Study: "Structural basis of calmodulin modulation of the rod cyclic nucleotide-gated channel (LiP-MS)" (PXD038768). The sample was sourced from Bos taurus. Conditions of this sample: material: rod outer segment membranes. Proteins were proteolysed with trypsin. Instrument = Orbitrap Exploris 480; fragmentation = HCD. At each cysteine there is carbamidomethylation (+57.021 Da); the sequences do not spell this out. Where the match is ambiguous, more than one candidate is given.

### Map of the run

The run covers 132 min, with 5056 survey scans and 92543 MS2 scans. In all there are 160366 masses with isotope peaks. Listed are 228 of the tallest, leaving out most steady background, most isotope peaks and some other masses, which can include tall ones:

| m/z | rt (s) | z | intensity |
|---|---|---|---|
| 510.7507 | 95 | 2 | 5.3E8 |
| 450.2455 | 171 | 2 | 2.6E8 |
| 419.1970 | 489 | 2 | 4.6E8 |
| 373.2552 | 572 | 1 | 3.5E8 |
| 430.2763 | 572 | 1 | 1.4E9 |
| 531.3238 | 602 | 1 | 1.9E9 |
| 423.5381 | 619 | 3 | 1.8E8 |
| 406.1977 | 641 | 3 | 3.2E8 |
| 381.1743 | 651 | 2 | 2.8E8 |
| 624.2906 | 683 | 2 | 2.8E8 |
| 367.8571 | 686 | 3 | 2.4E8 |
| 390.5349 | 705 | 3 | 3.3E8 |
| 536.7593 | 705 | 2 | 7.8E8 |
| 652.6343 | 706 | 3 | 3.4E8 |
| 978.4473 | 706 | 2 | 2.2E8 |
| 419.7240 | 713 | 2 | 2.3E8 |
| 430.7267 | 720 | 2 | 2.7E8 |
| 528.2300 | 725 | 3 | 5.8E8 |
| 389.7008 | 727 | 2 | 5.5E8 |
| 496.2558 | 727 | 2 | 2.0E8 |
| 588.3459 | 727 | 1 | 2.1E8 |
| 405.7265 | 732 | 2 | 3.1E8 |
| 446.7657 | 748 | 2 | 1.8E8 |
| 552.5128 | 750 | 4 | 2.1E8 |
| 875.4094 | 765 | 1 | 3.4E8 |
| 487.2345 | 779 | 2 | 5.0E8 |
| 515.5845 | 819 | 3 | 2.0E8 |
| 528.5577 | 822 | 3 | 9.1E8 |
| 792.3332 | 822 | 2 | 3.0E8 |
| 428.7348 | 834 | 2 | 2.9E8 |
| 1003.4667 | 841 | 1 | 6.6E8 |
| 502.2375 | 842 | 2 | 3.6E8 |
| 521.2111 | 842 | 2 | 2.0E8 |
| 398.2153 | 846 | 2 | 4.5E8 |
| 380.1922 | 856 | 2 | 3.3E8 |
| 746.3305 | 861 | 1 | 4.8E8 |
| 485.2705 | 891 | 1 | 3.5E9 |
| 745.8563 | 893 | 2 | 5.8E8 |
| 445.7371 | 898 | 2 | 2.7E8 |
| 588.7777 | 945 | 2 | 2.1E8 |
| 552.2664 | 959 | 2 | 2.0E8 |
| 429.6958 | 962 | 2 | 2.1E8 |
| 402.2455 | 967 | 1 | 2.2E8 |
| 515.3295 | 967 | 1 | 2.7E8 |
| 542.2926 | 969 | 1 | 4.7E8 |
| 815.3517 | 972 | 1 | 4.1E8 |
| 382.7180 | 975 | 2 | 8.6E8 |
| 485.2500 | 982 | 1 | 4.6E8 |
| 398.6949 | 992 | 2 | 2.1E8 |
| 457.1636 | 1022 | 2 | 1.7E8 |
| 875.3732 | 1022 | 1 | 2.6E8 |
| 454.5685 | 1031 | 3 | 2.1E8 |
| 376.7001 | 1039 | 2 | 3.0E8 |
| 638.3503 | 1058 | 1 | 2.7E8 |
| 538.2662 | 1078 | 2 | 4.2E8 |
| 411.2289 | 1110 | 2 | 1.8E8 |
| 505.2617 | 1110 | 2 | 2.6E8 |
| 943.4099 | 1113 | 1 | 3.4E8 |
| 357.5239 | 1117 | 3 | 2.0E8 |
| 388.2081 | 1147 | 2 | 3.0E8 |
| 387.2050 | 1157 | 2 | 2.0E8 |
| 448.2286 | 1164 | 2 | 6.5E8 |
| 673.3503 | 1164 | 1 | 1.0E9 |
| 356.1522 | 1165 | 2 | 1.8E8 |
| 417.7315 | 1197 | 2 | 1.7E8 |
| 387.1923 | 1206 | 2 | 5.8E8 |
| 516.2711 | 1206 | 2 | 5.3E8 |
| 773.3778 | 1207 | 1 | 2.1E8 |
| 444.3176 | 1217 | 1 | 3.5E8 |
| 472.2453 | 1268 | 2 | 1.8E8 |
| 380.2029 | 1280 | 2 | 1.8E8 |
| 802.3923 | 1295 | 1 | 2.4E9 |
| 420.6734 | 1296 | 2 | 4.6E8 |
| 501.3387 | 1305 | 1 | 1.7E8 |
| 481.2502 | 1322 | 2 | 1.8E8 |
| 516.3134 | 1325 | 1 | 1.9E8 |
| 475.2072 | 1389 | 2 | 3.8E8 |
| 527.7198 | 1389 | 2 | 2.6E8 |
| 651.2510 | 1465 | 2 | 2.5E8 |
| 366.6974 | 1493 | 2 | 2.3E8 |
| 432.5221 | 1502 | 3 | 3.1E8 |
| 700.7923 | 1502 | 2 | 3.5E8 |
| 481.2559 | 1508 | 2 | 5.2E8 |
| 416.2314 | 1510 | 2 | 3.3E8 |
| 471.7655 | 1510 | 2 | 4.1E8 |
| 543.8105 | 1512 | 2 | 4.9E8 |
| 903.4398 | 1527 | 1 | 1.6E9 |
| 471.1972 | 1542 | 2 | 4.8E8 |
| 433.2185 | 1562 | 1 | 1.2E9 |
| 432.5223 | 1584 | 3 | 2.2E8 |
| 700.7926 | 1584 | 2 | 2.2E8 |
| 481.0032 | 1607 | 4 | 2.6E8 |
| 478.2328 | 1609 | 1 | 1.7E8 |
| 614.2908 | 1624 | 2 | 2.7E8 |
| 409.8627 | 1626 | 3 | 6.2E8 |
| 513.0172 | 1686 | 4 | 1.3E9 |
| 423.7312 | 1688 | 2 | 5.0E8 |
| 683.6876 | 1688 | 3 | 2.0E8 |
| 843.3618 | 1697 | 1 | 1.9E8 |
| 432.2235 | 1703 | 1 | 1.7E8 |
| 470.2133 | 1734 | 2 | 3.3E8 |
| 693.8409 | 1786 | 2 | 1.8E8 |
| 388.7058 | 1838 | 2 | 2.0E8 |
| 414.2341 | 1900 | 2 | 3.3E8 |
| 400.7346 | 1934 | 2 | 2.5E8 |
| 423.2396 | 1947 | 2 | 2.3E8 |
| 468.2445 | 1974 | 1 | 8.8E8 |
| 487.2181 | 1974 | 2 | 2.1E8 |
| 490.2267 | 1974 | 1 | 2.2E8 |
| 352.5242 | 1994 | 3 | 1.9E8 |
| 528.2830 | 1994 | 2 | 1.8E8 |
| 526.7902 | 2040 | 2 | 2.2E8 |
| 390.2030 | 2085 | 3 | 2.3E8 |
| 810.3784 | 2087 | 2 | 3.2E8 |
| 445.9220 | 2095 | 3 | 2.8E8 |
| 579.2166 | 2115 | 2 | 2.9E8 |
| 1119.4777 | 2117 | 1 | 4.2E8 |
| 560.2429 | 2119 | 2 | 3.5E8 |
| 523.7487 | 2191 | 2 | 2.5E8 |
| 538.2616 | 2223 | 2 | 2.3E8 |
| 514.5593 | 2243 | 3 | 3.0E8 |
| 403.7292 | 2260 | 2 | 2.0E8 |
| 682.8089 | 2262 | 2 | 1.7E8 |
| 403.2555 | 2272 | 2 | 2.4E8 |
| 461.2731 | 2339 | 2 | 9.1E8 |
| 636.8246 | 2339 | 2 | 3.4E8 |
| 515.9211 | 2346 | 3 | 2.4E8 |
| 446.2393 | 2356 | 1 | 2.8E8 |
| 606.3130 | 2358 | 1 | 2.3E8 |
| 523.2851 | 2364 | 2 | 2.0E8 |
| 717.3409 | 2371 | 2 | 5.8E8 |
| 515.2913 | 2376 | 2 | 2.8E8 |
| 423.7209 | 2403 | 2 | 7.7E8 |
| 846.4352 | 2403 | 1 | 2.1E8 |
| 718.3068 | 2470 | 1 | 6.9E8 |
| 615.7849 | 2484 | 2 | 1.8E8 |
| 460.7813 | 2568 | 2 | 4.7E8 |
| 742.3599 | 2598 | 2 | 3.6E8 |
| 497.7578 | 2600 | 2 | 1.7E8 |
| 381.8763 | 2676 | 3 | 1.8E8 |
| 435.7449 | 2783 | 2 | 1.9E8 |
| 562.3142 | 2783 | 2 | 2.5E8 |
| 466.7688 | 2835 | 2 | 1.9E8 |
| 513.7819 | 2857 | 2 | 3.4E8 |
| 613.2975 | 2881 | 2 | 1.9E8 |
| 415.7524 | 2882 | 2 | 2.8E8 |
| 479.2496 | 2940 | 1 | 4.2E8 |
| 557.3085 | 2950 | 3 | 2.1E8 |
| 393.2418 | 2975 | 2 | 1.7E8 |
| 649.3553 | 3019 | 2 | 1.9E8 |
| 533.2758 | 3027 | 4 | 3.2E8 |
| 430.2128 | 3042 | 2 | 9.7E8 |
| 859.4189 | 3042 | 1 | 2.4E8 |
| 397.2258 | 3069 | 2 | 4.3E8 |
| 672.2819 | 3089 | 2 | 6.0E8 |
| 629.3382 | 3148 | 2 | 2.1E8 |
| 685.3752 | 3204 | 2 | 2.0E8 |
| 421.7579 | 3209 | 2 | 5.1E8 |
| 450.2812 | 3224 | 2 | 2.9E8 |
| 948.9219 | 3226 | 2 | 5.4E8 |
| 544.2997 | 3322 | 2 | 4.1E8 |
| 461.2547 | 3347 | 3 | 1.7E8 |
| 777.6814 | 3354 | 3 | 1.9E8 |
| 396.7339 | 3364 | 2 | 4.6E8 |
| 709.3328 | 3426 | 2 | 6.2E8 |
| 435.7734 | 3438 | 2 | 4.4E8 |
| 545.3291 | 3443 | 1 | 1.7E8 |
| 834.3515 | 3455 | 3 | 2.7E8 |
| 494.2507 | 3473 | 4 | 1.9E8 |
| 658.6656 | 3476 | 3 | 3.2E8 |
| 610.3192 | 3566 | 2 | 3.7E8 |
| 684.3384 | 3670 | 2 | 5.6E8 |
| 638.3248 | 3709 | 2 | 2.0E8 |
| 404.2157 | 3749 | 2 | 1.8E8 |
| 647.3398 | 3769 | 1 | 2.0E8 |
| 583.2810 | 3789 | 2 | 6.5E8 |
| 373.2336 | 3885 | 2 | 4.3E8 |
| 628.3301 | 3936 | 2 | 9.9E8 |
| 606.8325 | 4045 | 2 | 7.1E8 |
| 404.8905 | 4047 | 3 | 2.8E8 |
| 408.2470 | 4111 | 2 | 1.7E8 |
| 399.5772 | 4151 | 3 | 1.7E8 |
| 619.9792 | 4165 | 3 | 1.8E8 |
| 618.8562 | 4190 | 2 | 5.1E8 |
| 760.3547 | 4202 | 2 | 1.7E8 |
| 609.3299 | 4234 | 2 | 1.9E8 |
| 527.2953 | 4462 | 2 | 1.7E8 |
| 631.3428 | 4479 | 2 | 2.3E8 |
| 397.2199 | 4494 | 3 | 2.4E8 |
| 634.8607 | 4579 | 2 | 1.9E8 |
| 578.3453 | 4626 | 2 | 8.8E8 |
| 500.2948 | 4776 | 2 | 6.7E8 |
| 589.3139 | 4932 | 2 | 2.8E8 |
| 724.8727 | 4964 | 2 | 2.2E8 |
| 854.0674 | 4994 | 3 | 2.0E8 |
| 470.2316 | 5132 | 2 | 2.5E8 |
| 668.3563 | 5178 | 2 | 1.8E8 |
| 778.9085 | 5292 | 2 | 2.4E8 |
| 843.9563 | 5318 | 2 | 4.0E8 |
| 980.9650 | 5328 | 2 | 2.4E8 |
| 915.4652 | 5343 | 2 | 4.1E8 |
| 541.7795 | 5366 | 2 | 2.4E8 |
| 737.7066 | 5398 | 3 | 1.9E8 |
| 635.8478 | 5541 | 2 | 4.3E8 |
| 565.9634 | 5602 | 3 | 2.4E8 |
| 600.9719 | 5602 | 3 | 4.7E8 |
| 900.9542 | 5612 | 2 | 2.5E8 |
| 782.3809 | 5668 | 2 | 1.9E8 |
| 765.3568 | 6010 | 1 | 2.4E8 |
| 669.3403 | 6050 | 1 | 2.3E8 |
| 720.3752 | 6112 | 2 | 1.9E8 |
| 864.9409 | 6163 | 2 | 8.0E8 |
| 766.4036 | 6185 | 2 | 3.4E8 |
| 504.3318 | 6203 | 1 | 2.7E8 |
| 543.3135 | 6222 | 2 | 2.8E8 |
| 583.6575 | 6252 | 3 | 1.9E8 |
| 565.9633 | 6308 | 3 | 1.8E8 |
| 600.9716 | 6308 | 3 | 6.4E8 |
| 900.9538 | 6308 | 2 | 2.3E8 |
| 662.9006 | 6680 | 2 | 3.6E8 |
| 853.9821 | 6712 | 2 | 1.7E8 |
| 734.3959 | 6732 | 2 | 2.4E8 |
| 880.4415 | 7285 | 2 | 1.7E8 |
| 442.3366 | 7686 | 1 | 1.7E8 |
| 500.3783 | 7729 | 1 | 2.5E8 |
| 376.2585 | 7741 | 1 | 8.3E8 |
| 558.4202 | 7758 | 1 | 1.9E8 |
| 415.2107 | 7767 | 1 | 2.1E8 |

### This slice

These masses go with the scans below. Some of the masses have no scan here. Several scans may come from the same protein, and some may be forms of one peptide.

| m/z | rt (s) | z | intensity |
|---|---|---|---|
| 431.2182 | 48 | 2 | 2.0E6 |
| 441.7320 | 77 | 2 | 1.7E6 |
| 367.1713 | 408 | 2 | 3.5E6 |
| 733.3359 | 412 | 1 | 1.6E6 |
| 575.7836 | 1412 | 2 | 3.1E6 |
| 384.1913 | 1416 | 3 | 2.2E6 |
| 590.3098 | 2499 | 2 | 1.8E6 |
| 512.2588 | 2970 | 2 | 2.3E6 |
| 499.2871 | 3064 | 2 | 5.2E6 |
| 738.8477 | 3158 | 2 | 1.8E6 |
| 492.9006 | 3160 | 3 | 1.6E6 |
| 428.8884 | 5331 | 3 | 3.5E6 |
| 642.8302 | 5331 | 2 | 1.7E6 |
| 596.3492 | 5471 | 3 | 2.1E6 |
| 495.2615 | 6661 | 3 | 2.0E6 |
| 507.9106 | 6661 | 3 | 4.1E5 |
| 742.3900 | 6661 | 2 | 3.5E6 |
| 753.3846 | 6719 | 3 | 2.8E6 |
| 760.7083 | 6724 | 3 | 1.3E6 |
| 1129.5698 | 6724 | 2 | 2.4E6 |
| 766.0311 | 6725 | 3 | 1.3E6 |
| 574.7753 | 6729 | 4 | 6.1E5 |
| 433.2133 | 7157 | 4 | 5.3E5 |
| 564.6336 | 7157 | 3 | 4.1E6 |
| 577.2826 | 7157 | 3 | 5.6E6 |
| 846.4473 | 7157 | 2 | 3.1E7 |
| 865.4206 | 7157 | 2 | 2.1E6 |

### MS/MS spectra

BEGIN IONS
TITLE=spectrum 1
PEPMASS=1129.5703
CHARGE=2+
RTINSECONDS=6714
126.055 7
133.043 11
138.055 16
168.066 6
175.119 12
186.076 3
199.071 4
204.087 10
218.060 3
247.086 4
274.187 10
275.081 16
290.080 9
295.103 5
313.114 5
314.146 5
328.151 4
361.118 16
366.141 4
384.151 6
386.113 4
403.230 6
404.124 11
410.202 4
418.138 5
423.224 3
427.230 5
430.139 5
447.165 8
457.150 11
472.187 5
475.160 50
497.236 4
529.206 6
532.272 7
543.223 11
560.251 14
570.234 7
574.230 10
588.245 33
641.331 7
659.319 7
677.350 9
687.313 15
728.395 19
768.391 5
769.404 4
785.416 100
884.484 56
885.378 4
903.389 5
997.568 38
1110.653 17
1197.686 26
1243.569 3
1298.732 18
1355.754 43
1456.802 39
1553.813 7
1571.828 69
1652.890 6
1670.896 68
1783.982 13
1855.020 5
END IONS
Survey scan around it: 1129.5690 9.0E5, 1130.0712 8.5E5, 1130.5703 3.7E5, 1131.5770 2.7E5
Top hit: GGCEAIVDTGTSLIVGPVEEVR (firm, 99%)
Assigned peaks: y7 785.416, y15 1571.828, y16 1670.896, y8 884.484, b5 475.160, y13 1355.754, y14 1456.802, y9 997.568, b6 588.245, y11 1197.686, y6 728.395, y12 1298.732, y10 1110.653, b3 275.081, int CEA 361.118, b7 687.313, a6 560.251, y17 1783.982, y1 175.119, b4 404.124, b5-H2O 457.150, Imm-C(cam) 133.043, y2 274.187, int CE 290.080, a5 447.165, y15-H2O 1553.813, a7 659.319, b6-H2O 570.234, y4 532.272, y3 403.230, y16-H2O 1652.890, b9 903.389, y7-NH3 768.391, int GCEA 418.138, y18 1855.020, b4-H2O 386.113, a3 247.086, b9-H2O 885.378, int GC 218.060, b13-H2O 1243.569

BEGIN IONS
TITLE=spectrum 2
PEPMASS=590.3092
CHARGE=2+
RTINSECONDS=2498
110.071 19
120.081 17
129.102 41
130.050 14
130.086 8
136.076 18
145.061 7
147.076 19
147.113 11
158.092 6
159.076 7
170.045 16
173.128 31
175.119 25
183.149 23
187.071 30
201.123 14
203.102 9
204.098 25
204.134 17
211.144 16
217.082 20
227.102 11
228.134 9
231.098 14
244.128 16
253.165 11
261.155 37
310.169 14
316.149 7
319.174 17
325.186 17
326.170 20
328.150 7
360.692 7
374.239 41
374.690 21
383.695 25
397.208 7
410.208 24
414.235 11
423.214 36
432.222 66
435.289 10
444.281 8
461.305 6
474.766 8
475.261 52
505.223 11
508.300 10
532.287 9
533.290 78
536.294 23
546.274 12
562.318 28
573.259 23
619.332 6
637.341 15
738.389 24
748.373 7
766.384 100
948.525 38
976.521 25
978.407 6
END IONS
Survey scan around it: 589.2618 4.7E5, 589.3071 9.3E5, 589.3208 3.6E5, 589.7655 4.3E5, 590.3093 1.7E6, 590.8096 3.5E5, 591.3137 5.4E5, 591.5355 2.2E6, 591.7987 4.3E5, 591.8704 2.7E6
Top hit: REHLTEPLNA (firm, 99%)
Assigned peaks: b6 766.384, b7++ 432.222, a8 948.525, b3 423.214, y2-NH3 187.071, y2 204.098, b6++ 383.695, b8 976.521, a6 738.389, b4 536.294, b6-H2O++ 374.690, Imm-H 110.071, b5++ 319.174, int PLN 325.186, b5 637.341, b5-H2O++ 310.169, y4 414.235, a4 508.300, int TEP 328.150, y4-NH3 397.208, b6-H2O 748.373, b5-H2O 619.332

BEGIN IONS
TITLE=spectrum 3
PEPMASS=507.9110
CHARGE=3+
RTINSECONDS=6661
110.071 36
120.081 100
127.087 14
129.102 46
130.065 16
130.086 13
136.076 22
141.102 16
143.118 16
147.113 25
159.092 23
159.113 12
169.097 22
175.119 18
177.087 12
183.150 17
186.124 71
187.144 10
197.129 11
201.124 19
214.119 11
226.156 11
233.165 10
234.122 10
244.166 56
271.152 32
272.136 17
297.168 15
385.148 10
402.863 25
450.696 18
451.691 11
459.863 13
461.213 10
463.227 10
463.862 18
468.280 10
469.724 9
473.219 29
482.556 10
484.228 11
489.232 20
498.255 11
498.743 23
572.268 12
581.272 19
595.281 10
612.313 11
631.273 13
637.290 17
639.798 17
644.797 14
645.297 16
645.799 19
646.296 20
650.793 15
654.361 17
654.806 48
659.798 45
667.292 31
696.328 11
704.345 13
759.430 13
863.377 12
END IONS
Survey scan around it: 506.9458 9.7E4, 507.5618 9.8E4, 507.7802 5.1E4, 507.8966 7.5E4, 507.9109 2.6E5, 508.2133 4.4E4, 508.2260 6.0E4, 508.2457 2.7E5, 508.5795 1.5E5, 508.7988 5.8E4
Top hit: NVFSFFLNRDPK plus a calcium ion in place of two protons (+37.947 Da), site not determined (good, 90%)
Assigned peaks: Imm-F 120.081, a2 186.124, y2 244.166, y10++ 654.806, y1-H2O 129.102, y1 147.113, y10-NH3++ 646.296, y10-H2O++ 645.799, y9++ 581.272, y1-NH3 130.086, y11++ 704.345, b10-NH3++ 631.273, y9-H2O++ 572.268, y2-H2O 226.156, b2 214.119

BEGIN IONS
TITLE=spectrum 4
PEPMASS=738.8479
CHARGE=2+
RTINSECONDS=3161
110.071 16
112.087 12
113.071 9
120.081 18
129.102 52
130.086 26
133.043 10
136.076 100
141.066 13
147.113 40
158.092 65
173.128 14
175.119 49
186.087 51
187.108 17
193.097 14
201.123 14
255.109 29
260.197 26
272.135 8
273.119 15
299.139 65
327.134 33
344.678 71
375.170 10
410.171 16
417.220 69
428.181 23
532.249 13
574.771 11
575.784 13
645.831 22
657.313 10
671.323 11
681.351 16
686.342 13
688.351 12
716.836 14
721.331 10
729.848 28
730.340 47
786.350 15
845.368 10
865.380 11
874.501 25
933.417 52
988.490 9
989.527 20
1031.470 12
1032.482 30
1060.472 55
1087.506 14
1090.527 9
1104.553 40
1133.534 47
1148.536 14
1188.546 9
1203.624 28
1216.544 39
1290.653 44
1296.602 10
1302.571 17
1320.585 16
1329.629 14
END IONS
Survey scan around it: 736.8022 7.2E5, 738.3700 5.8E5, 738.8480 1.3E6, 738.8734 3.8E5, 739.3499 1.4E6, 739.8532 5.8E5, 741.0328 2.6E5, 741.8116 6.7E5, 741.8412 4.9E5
Top hit: YYTVFDRDQNR (firm, 99%)
Assigned peaks: Imm-Y 136.076, y5++ 344.678, y3 417.220, y1-NH3 158.092, a2 299.139, b8 1060.472, y7-NH3 933.417, y1 175.119, y9-NH3 1133.534, b2 327.134, y8-NH3 1032.482, prec-H2O++ 729.848, b3 428.181, Imm-F 120.081, b10 1302.571, b3-H2O 410.171, y6-NH3 786.350, int TV-CO 173.128, int TV 201.123, y9++ 575.784, y4 532.249, Imm-R-NH3 112.087, y5 688.351, y5-NH3 671.323, y10++ 657.313, y10-NH3 1296.602, y2-NH3 272.135

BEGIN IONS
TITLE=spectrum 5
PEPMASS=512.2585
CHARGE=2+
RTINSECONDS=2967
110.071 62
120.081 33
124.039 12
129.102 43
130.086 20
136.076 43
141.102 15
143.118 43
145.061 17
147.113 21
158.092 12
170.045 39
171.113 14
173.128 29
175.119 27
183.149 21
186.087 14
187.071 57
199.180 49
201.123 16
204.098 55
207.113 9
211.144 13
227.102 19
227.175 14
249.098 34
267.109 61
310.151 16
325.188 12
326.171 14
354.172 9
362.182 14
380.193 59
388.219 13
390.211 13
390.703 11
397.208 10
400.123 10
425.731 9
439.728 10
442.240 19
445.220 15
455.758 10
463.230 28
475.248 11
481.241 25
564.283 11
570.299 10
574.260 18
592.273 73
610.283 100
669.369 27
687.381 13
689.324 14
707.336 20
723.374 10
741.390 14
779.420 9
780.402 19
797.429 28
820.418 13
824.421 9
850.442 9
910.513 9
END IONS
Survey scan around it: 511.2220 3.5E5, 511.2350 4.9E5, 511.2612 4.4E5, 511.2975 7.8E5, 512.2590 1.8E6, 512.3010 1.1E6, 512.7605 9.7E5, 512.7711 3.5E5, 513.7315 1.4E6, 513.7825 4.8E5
Relative to scan 2, the neutral mass is about 156.10 Da lighter. The peaks in common include scan 2's y2. Moved by the same mass, divided by the ion's charge: that scan's b3 to 267.109 (b2 here), b4 to 380.193 (b3 here), b5 to 481.241 (b4 here), b6 to 610.283 (b5 here), b7++ to 354.172 (b6++ here).
Top hit: EHLTEPLNA (firm, 99%)
Assigned peaks: b5 610.283, b5-H2O 592.273, Imm-H 110.071, b2 267.109, b3 380.193, y2-NH3 187.071, y2 204.098, b2-H2O 249.098, b4-H2O 463.230, b4 481.241, int PL-CO 183.149, b6 707.336, int EP 227.102, b3-H2O 362.182, y2-H2O 186.087, b6-H2O 689.324, int PL 211.144, b7 820.418, int PLN 325.188, y4-NH3 397.208, b6++ 354.172

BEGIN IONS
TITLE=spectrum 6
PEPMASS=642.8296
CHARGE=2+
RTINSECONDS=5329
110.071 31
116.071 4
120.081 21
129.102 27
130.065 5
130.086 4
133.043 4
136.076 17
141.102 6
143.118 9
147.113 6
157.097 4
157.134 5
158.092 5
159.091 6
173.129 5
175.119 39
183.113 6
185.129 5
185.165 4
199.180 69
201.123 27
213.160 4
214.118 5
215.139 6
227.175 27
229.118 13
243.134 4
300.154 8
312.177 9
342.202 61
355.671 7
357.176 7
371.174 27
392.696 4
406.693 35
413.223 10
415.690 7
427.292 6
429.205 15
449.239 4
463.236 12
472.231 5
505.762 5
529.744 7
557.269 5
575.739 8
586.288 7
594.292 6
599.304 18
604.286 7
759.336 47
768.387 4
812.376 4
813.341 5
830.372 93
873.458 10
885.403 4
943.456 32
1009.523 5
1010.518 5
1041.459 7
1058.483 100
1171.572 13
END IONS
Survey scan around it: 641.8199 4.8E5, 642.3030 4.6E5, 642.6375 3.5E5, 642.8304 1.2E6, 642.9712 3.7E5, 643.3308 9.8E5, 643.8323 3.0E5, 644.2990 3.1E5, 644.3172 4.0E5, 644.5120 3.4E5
Top hit: LLDIACWTHR (firm, 99%)
Assigned peaks: y8 1058.483, y6 830.372, a2 199.180, b3 342.202, y5 759.336, y1 175.119, y7 943.456, Imm-H 110.071, int LD-CO 201.123, b2 227.175, y4 599.304, int LD 229.118, y9 1171.572, y3 413.223, y2 312.177, int DIA 300.154, y8-NH3 1041.459, y6++ 415.690, y8++ 529.744, y9++ 586.288, Imm-W 159.091, y7++ 472.231, y6-NH3 813.341, int IA 185.129, int IA-CO 157.134, y1-NH3 158.092, Imm-C(cam) 133.043

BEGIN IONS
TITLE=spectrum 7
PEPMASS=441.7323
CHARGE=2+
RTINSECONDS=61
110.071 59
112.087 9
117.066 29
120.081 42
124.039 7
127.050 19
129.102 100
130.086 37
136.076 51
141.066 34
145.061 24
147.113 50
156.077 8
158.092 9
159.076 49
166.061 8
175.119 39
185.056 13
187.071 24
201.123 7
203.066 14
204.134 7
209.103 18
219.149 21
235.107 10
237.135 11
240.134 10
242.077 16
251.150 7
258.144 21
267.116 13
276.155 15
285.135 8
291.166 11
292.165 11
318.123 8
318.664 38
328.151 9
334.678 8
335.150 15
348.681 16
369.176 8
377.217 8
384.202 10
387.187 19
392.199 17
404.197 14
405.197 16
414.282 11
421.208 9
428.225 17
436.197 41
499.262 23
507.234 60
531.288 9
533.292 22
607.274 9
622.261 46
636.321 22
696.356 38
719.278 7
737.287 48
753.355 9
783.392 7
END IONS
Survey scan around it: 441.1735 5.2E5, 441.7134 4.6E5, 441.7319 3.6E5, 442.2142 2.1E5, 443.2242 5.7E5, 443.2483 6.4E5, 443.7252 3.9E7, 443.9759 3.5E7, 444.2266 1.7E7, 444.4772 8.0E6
Top hit: VFHAHSGK (firm, 99%)
Assigned peaks: y1-H2O 129.102, Imm-H 110.071, y1 147.113, Imm-F 120.081, y6++ 318.664, y1-NH3 130.086, y5 499.262, y6 636.321, a2 219.149, y7++ 392.199, y4 428.225, y3 291.166, b3 384.202, y7 783.392, y2 204.134

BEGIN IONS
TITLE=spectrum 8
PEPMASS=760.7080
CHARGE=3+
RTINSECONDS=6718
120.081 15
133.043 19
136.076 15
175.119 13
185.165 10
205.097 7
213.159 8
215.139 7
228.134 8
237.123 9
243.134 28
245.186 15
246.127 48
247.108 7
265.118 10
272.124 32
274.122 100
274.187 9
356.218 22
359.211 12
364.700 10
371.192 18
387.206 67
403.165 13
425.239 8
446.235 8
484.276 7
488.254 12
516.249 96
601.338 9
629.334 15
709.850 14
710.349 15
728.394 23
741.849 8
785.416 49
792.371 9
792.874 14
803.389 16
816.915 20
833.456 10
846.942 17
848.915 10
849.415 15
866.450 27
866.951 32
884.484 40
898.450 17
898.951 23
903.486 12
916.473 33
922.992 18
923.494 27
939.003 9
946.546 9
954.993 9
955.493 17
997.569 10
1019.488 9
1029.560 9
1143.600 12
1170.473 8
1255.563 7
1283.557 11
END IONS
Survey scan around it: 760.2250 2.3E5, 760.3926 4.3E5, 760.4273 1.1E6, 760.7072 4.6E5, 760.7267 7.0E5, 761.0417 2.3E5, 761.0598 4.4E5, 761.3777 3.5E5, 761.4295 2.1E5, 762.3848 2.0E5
Top hit: GGCEAIVDTGTSLIVGPVEEVR and a sodium ion in place of a proton (+21.982 Da), position not fixed by the fragments (tentative, 40%) / something else (tentative, 60%)
Assigned peaks: y7 785.416, y8 884.484, y6 728.394, Imm-C(cam) 133.043, y16++ 846.942, y1 175.119, y17++ 903.486, b13 1283.557, y9 997.569, y6++ 364.700, y2 274.187, y18++ 939.003, b12 1170.473, a13 1255.563

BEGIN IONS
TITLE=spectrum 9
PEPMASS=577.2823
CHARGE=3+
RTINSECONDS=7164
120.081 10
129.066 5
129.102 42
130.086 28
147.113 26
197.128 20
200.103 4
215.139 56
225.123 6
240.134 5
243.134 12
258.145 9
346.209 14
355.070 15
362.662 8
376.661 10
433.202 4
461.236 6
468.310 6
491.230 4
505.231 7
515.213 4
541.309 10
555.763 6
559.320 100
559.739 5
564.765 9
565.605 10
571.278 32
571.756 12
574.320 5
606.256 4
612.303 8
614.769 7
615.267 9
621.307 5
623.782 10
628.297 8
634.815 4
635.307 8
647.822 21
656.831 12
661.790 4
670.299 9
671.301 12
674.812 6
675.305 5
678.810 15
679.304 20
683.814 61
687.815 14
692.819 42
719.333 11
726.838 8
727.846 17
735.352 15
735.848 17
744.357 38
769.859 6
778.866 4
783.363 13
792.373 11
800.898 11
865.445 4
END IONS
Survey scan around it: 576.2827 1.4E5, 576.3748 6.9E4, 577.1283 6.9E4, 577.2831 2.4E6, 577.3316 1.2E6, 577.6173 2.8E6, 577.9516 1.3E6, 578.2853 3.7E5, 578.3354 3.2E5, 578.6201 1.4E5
Top hit: ELLQTELSGFLDAQK plus a calcium ion in place of two protons (+37.947 Da), site not determined (good, 90%)
Assigned peaks: a2 215.139, y1-H2O 129.102, y13++ 744.357, prec-H2O+++ 571.278, y1-NH3 130.086, y1 147.113, y12-NH3++ 679.304, y13-NH3++ 735.848, y13-H2O++ 735.352, y12-H2O++ 678.810, y3 346.209, y12++ 687.815, b2 243.134, y14++ 800.898, Imm-F 120.081, y11++ 623.782, y2-NH3 258.145, y11-NH3++ 615.267, y4 461.236, b2-H2O 225.123, y5 574.320, y8 865.445, int AQ 200.103

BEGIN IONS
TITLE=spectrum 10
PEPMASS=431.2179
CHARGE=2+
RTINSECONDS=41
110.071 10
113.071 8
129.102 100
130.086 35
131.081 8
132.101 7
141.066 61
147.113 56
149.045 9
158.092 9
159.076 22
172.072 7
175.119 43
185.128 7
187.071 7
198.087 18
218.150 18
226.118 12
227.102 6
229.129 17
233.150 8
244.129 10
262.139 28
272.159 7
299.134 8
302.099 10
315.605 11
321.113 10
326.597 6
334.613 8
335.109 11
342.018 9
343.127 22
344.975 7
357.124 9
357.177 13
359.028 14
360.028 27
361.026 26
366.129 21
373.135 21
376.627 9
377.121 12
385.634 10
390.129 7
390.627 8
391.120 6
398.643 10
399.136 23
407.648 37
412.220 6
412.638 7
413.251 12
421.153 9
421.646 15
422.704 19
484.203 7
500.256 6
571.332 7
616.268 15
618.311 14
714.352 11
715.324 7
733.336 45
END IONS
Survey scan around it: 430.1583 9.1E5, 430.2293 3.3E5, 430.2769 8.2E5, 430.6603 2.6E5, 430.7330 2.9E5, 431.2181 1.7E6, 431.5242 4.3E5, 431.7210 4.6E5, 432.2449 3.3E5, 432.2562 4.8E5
Top hit: KDADAVDK (good, 95%)
Assigned peaks: y1-H2O 129.102, y1 147.113, y7 733.336, y1-NH3 130.086, y2 262.139, int DADA 373.135, prec-NH3++ 422.704, y6 618.311, int ADAV 357.177, b2-H2O 226.118, int DAD 302.099, b2 244.129, b5-NH3 484.203, b7 715.324, b2-NH3 227.102

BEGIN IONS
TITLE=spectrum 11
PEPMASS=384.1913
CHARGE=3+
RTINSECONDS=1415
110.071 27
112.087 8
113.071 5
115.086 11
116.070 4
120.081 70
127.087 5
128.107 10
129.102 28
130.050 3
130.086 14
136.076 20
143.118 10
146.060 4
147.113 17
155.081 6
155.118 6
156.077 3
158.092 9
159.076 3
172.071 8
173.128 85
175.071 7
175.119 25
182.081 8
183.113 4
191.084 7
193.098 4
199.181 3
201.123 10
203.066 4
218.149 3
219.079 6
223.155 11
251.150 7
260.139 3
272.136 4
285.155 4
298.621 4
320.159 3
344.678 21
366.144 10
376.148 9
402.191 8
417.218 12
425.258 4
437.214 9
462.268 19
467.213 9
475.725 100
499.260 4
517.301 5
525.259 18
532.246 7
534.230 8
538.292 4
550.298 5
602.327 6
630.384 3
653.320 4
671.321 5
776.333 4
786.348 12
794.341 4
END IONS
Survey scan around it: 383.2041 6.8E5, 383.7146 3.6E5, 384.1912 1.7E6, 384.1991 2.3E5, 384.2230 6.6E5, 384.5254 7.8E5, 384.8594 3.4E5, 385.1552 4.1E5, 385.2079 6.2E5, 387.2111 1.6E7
Compared with scan 4, the neutral mass is about 326.13 Da lighter. The peaks in common include scan 4's y1, y3, y4 and y5++.
Top hit: TVFDRDQNR (firm, 99%)
Assigned peaks: y7++ 475.725, a2 173.128, Imm-F 120.081, y1 175.119, y5++ 344.678, y8++ 525.259, y3 417.218, y6-NH3 786.348, b2 201.123, y7-NH3++ 467.213, y1-NH3 158.092, Imm-R-NH3 112.087, int FDRD 534.230, y6++ 402.191, y4 532.246, y5-NH3 671.321, b2-H2O 183.113, y2-NH3 272.136

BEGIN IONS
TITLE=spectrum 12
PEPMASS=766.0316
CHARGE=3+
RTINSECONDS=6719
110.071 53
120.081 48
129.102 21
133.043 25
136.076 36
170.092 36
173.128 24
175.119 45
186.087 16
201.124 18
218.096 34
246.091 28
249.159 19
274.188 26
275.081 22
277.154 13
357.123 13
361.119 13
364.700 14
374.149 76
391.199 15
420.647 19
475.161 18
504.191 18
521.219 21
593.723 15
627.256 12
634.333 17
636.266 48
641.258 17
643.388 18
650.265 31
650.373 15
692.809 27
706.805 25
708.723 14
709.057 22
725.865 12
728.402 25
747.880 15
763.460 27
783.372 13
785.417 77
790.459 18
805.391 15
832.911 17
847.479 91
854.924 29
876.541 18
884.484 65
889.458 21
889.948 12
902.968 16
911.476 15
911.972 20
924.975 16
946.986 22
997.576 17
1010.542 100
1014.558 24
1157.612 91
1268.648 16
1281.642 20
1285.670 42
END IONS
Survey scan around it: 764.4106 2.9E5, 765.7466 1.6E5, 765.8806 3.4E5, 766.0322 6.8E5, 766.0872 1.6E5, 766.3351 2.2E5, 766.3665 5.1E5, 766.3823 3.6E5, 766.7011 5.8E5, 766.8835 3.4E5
Against scan 1, the neutral mass is about 37.95 Da heavier. Shared peaks include scan 1's b3, b5, y1, y2, y7, y8 and y9.
Top hit: GGCEAIVDTGTSLIVGPVEEVR with a calcium ion in place of two protons (+37.947 Da) (unlocalised) (good, 90%)
Assigned peaks: y7 785.417, y8 884.484, y1 175.119, y16++ 854.924, y2 274.188, Imm-C(cam) 133.043, b3 275.081, y18++ 946.986, y17++ iso1 911.972, b5 475.161, y9 997.576, y15++ 805.391, y17++ 911.476, y6++ 364.700, int CEA 361.119

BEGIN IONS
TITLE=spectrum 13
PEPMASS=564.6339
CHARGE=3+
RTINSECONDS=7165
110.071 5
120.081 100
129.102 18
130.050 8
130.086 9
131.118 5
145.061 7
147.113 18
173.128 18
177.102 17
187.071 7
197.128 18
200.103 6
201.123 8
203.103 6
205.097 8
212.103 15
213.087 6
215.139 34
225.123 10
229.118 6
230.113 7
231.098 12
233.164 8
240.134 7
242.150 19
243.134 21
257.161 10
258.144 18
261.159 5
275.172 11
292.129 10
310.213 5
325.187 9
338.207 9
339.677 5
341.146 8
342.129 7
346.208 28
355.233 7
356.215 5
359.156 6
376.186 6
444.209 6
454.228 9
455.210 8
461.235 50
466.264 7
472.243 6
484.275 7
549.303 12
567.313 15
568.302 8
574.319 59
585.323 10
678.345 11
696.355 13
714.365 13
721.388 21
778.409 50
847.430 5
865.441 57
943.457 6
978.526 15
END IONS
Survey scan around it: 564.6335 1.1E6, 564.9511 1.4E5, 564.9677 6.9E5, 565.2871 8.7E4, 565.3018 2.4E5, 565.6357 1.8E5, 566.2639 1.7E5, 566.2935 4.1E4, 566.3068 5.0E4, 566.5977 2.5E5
Compared with scan 9, the neutral mass is about 37.95 Da lighter. Recurring here: that scan's b2, y1, y3, y4, y5 and y8.
Top hit: ELLQTELSGFLDAQK (firm, 99%)
Assigned peaks: Imm-F 120.081, y5 574.319, y8 865.441, y7 778.409, y4 461.235, a2 215.139, y3 346.208, y6 721.388, b2 243.134, int LQ 242.150, y1 147.113, y2-NH3 258.144, int LS-CO 173.128, y1-H2O 129.102, int GF-CO 177.102, int QT-H2O 212.103, b5-H2O 567.313, y9 978.526, b6-H2O 696.355, b6 714.365, int TE 231.098, y2 275.172, y2-H2O 257.161, b2-H2O 225.123, b5 585.323, int SGF 292.129, y1-NH3 130.086, b3-H2O 338.207, int LS 201.123, int QTE-H2O 341.146, int GF 205.097, b5-NH3 568.302, int FL-CO 233.164, int SG 145.061, b4-H2O 466.264, int QT 230.113, int LLQ 355.233, int DA 187.071, b4 484.275, int QTE 359.156, int AQ 200.103, int TE-H2O 213.087, int FLD 376.186, int LD 229.118, int LQTE 472.243, int TE-CO 203.103, y4-NH3 444.209, y8-H2O 847.430, int FL 261.159, b3 356.215

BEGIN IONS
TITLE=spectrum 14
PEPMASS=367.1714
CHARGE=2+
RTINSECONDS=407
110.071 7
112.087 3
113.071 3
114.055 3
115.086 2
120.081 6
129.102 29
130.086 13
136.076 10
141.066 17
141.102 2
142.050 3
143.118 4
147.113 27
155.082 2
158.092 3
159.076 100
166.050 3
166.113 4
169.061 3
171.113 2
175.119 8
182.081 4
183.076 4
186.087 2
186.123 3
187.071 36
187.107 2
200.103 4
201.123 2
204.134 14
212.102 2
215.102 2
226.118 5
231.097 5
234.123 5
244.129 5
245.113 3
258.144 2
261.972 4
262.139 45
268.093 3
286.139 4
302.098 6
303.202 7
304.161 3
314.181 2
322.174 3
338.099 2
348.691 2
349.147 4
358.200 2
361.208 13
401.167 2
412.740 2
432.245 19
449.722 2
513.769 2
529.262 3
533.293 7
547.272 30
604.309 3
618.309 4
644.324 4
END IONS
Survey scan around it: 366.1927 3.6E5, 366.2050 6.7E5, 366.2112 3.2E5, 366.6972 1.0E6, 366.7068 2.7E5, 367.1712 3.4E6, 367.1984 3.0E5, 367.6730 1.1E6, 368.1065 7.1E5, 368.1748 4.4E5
Relative to scan 10, this peptide measures about 128.09 Da lighter. The peaks in common include that scan's y1, y2 and y6.
Top hit: DADAVDK (firm, 99%)
Assigned peaks: a2 159.076, y2 262.139, b2 187.071, y5 547.272, y1-H2O 129.102, y1 147.113, y4 432.245, y1-NH3 130.086, y3 361.208, b3 302.098, y2-H2O 244.129, int DAV 286.139, y6 618.309, int AV-CO 143.118, y5-H2O 529.262, b2-H2O 169.061, y2-NH3 245.113, int DAVD 401.167, int AV 171.113, int VD 215.102, int VD-CO 187.107

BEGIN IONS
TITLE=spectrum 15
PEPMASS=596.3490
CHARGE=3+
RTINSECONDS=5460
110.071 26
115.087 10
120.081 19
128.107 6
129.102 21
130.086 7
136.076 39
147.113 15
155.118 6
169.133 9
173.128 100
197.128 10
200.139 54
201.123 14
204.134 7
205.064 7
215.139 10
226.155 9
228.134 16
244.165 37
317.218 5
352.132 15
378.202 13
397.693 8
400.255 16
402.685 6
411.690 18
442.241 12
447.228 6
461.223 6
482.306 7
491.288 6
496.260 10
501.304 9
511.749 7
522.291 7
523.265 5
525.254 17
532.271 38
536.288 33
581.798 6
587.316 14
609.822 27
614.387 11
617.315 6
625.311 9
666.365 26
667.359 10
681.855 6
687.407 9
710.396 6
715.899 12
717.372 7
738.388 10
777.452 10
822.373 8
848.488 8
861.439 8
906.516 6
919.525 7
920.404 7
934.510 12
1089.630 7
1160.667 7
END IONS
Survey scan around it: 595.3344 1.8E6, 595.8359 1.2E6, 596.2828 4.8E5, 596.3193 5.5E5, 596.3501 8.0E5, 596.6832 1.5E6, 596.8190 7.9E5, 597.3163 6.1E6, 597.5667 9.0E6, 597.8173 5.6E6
Top hit: RDVAPQAPVHFLVIPK (firm, 99%)
Assigned peaks: y2 244.165, b10++ 536.288, b11++ 609.822, b12++ 666.365, Imm-H 110.071, y1-H2O 129.102, Imm-F 120.081, y1 147.113, b4 442.241, b9 934.510, b13++ 715.899, b7 738.388, y2-H2O 226.155, y1-NH3 130.086, a7 710.396, a9 906.516

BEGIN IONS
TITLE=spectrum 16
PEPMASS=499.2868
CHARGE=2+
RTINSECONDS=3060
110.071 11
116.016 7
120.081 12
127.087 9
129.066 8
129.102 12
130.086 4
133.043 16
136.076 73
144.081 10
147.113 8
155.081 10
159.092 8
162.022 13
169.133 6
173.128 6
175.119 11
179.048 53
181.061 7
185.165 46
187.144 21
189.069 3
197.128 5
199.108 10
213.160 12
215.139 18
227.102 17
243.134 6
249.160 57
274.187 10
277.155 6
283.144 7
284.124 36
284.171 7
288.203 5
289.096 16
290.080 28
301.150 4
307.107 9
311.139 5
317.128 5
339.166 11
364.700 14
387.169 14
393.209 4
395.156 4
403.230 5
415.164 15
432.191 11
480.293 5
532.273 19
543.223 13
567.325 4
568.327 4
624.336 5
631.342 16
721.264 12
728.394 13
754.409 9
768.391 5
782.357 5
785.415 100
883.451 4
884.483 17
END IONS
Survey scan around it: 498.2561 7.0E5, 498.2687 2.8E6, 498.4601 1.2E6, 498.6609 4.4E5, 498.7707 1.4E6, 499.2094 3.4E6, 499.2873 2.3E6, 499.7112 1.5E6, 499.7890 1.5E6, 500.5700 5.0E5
Relative to scan 1, the neutral mass is about 1260.57 Da lighter. The peaks in common include that scan's y1, y2, y3, y4, y6, y7 and y8.
Top hit: IVGPVEEVR (firm, 99%)
Assigned peaks: y7 785.415, a2 185.165, y4 532.273, y8 884.483, y5 631.342, y6++ 364.700, y6 728.394, b2 213.160, y1 175.119, y2 274.187, y3 403.230, y7-NH3 768.391, y7++ 393.209

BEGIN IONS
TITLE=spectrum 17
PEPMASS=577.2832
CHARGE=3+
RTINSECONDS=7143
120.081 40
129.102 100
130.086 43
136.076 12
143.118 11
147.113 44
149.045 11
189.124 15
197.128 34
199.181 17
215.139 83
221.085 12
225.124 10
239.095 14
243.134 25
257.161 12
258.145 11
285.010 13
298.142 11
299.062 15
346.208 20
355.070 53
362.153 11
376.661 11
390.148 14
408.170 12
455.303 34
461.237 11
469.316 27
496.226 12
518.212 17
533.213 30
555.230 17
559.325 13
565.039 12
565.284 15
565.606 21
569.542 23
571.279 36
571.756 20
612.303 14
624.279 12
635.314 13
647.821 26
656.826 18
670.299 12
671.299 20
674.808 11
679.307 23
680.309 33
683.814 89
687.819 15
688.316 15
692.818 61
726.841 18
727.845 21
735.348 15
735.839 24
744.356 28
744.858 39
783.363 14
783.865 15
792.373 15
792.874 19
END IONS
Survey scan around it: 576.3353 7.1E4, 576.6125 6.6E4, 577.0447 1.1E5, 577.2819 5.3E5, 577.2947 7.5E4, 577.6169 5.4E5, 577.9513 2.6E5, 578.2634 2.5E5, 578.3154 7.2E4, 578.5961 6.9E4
Top hit: ELLQTELSGFLDAQK plus a calcium ion in place of two protons (+37.947 Da), site not determined (tentative, 40%) / something else (tentative, 60%)
Assigned peaks: y1-H2O 129.102, a2 215.139, y1 147.113, y1-NH3 130.086, Imm-F 120.081, y13++ iso1 744.858, prec-H2O+++ 571.279, y13++ 744.356, b2 243.134, y13-NH3++ 735.839, y12-NH3++ 679.307, y3 346.208, y12++ iso1 688.316, y12++ 687.819, y13-H2O++ 735.348, y2-H2O 257.161, y2-NH3 258.145, y4 461.237, b2-H2O 225.124

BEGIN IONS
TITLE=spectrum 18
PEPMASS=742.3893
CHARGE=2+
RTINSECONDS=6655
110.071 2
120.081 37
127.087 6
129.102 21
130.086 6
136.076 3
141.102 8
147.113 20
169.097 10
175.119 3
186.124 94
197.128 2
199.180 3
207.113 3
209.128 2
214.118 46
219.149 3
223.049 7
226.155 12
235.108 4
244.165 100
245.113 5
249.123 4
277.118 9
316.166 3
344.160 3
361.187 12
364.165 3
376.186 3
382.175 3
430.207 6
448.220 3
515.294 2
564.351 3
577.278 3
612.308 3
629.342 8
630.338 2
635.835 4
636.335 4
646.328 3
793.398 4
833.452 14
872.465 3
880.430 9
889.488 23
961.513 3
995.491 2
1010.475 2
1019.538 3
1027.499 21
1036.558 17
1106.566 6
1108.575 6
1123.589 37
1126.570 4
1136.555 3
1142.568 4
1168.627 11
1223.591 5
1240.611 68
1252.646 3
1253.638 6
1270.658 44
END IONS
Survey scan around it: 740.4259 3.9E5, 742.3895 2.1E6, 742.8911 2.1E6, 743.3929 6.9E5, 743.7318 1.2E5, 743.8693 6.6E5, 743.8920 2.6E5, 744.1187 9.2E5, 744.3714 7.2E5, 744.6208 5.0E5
Compared with scan 3, this peptide measures about 37.95 Da lighter. Shared peaks include that scan's b2, y1 and y2. Shifted by that mass, divided by the ion's charge: scan 3's y10++ to 635.835.
Top hit: NVFSFFLNRDPK (firm, 99%)
Assigned peaks: y2 244.165, a2 186.124, b10 1240.611, b2 214.118, y10 1270.658, Imm-F 120.081, y9 1123.589, y7 889.488, y1-H2O 129.102, y1 147.113, y8 1036.558, b3 361.187, y2-H2O 226.155, y5 629.342, y1-NH3 130.086, b4-H2O 430.207, y10-NH3 1253.638, y9-NH3 1106.566, b10-NH3 1223.591, y10++ iso1 636.335, y10++ 635.835, int FS 235.108, b4 448.220, y10-H2O 1252.646, int FSF-H2O 364.165, b5-H2O 577.278, b3-NH3 344.160, y8-NH3 1019.538, y7-NH3 872.465, int FSF 382.175, y5-NH3 612.308, int FS-CO 207.113, y4 515.294

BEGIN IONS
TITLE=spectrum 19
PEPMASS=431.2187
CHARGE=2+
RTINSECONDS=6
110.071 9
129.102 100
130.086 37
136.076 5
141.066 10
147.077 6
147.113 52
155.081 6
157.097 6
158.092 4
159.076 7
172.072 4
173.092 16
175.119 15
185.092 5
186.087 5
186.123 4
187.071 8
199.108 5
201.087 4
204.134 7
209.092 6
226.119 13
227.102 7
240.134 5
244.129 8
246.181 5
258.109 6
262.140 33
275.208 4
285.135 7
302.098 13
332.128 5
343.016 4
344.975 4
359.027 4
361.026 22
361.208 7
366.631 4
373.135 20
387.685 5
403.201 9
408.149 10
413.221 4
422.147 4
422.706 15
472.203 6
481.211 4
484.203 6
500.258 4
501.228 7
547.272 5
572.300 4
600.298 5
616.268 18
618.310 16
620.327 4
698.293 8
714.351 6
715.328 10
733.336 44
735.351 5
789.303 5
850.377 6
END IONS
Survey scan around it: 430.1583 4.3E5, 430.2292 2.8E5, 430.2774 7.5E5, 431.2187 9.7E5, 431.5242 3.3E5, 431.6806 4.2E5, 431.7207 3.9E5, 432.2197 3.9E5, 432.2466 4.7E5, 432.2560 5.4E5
The same precursor as scan 10. Recurring here: that scan's b2, b7, y1, y2, y6 and y7.
Top hit: KDADAVDK (firm, 99%)
Assigned peaks: y1-H2O 129.102, y1 147.113, y7 733.336, y1-NH3 130.086, y2 262.140, int DADA 373.135, y6 618.310, prec-NH3++ 422.706, int DAD 302.098, b2-H2O 226.119, b7 715.328, b2 244.129, b7-NH3 698.293, y3 361.208, b2-NH3 227.102, b5 501.228, b5-NH3 484.203, int ADA 258.109, y5 547.272, b6 600.298, a6 572.300

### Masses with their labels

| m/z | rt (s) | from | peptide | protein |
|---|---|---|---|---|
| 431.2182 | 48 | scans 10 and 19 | KDADAVDK | S100A1 |
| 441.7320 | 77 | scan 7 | VFHAHSGK | S100A1 |
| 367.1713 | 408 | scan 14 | DADAVDK | S100A1 |
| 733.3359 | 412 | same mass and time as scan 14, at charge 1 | DADAVDK | S100A1 |
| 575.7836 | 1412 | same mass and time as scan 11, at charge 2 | TVFDRDQNR | CTSD |
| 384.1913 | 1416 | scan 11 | TVFDRDQNR | CTSD |
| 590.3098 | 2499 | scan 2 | REHLTEPLNA | CMTM6 |
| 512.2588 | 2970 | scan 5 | EHLTEPLNA | CMTM6 |
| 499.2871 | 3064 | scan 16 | IVGPVEEVR | CTSD |
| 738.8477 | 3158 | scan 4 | YYTVFDRDQNR | CTSD |
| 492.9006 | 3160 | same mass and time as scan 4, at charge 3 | YYTVFDRDQNR | CTSD |
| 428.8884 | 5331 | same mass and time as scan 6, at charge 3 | LLDIACWTHR | CTSD |
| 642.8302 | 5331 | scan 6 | LLDIACWTHR | CTSD |
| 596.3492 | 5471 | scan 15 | RDVAPQAPVHFLVIPK | HINT2 |
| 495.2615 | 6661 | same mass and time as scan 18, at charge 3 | NVFSFFLNRDPK | CTSD |
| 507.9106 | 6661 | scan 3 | NVFSFFLNRDPK + a calcium ion in place of two protons (+37.947 Da) (site open) | CTSD |
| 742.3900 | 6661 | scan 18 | NVFSFFLNRDPK | CTSD |
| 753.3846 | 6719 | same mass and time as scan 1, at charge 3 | GGCEAIVDTGTSLIVGPVEEVR | CTSD |
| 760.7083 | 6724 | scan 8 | GGCEAIVDTGTSLIVGPVEEVR with a sodium ion in place of a proton (+21.982 Da); the site is not settled (only a guess) | CTSD, if the peptide is right |
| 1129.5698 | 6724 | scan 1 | GGCEAIVDTGTSLIVGPVEEVR | CTSD |
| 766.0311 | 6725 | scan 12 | GGCEAIVDTGTSLIVGPVEEVR plus a calcium ion in place of two protons (+37.947 Da), site not determined | CTSD |
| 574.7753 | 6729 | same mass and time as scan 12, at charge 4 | GGCEAIVDTGTSLIVGPVEEVR with a calcium ion in place of two protons (+37.947 Da); the site is not settled | CTSD |
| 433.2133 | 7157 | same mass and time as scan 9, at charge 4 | ELLQTELSGFLDAQK + a calcium ion in place of two protons (+37.947 Da) (site open) | S100A1 |
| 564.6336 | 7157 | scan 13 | ELLQTELSGFLDAQK | S100A1 |
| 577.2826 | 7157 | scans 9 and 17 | ELLQTELSGFLDAQK with a calcium ion in place of two protons (+37.947 Da) (unlocalised) | S100A1 |
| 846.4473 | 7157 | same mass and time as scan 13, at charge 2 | ELLQTELSGFLDAQK | S100A1 |
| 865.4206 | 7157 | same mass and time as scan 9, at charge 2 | ELLQTELSGFLDAQK and a calcium ion in place of two protons (+37.947 Da), position not fixed by the fragments | S100A1 |

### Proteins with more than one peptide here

- Scans 1, 3, 4, 6, 11, 12, 16 and 18: 6 peptides of Cathepsin D (CTSD, P80209). These scans cover residues 92-101, 205-216, 266-287 and 371-381 of its 390 residues. Scan 8 may belong here too.
- Scans 2 and 5: 2 peptides of CKLF like MARVEL transmembrane domain containing 6 (CMTM6, F1N680). These scans cover residues 173-182 of its 182 residues.
- Scans 7, 9, 10, 13, 14 and 19: 4 peptides of Protein S100-A1 (S100A1, P02639). These scans cover residues 15-22 and 36-57 of its 94 residues. Scan 17 may belong here too.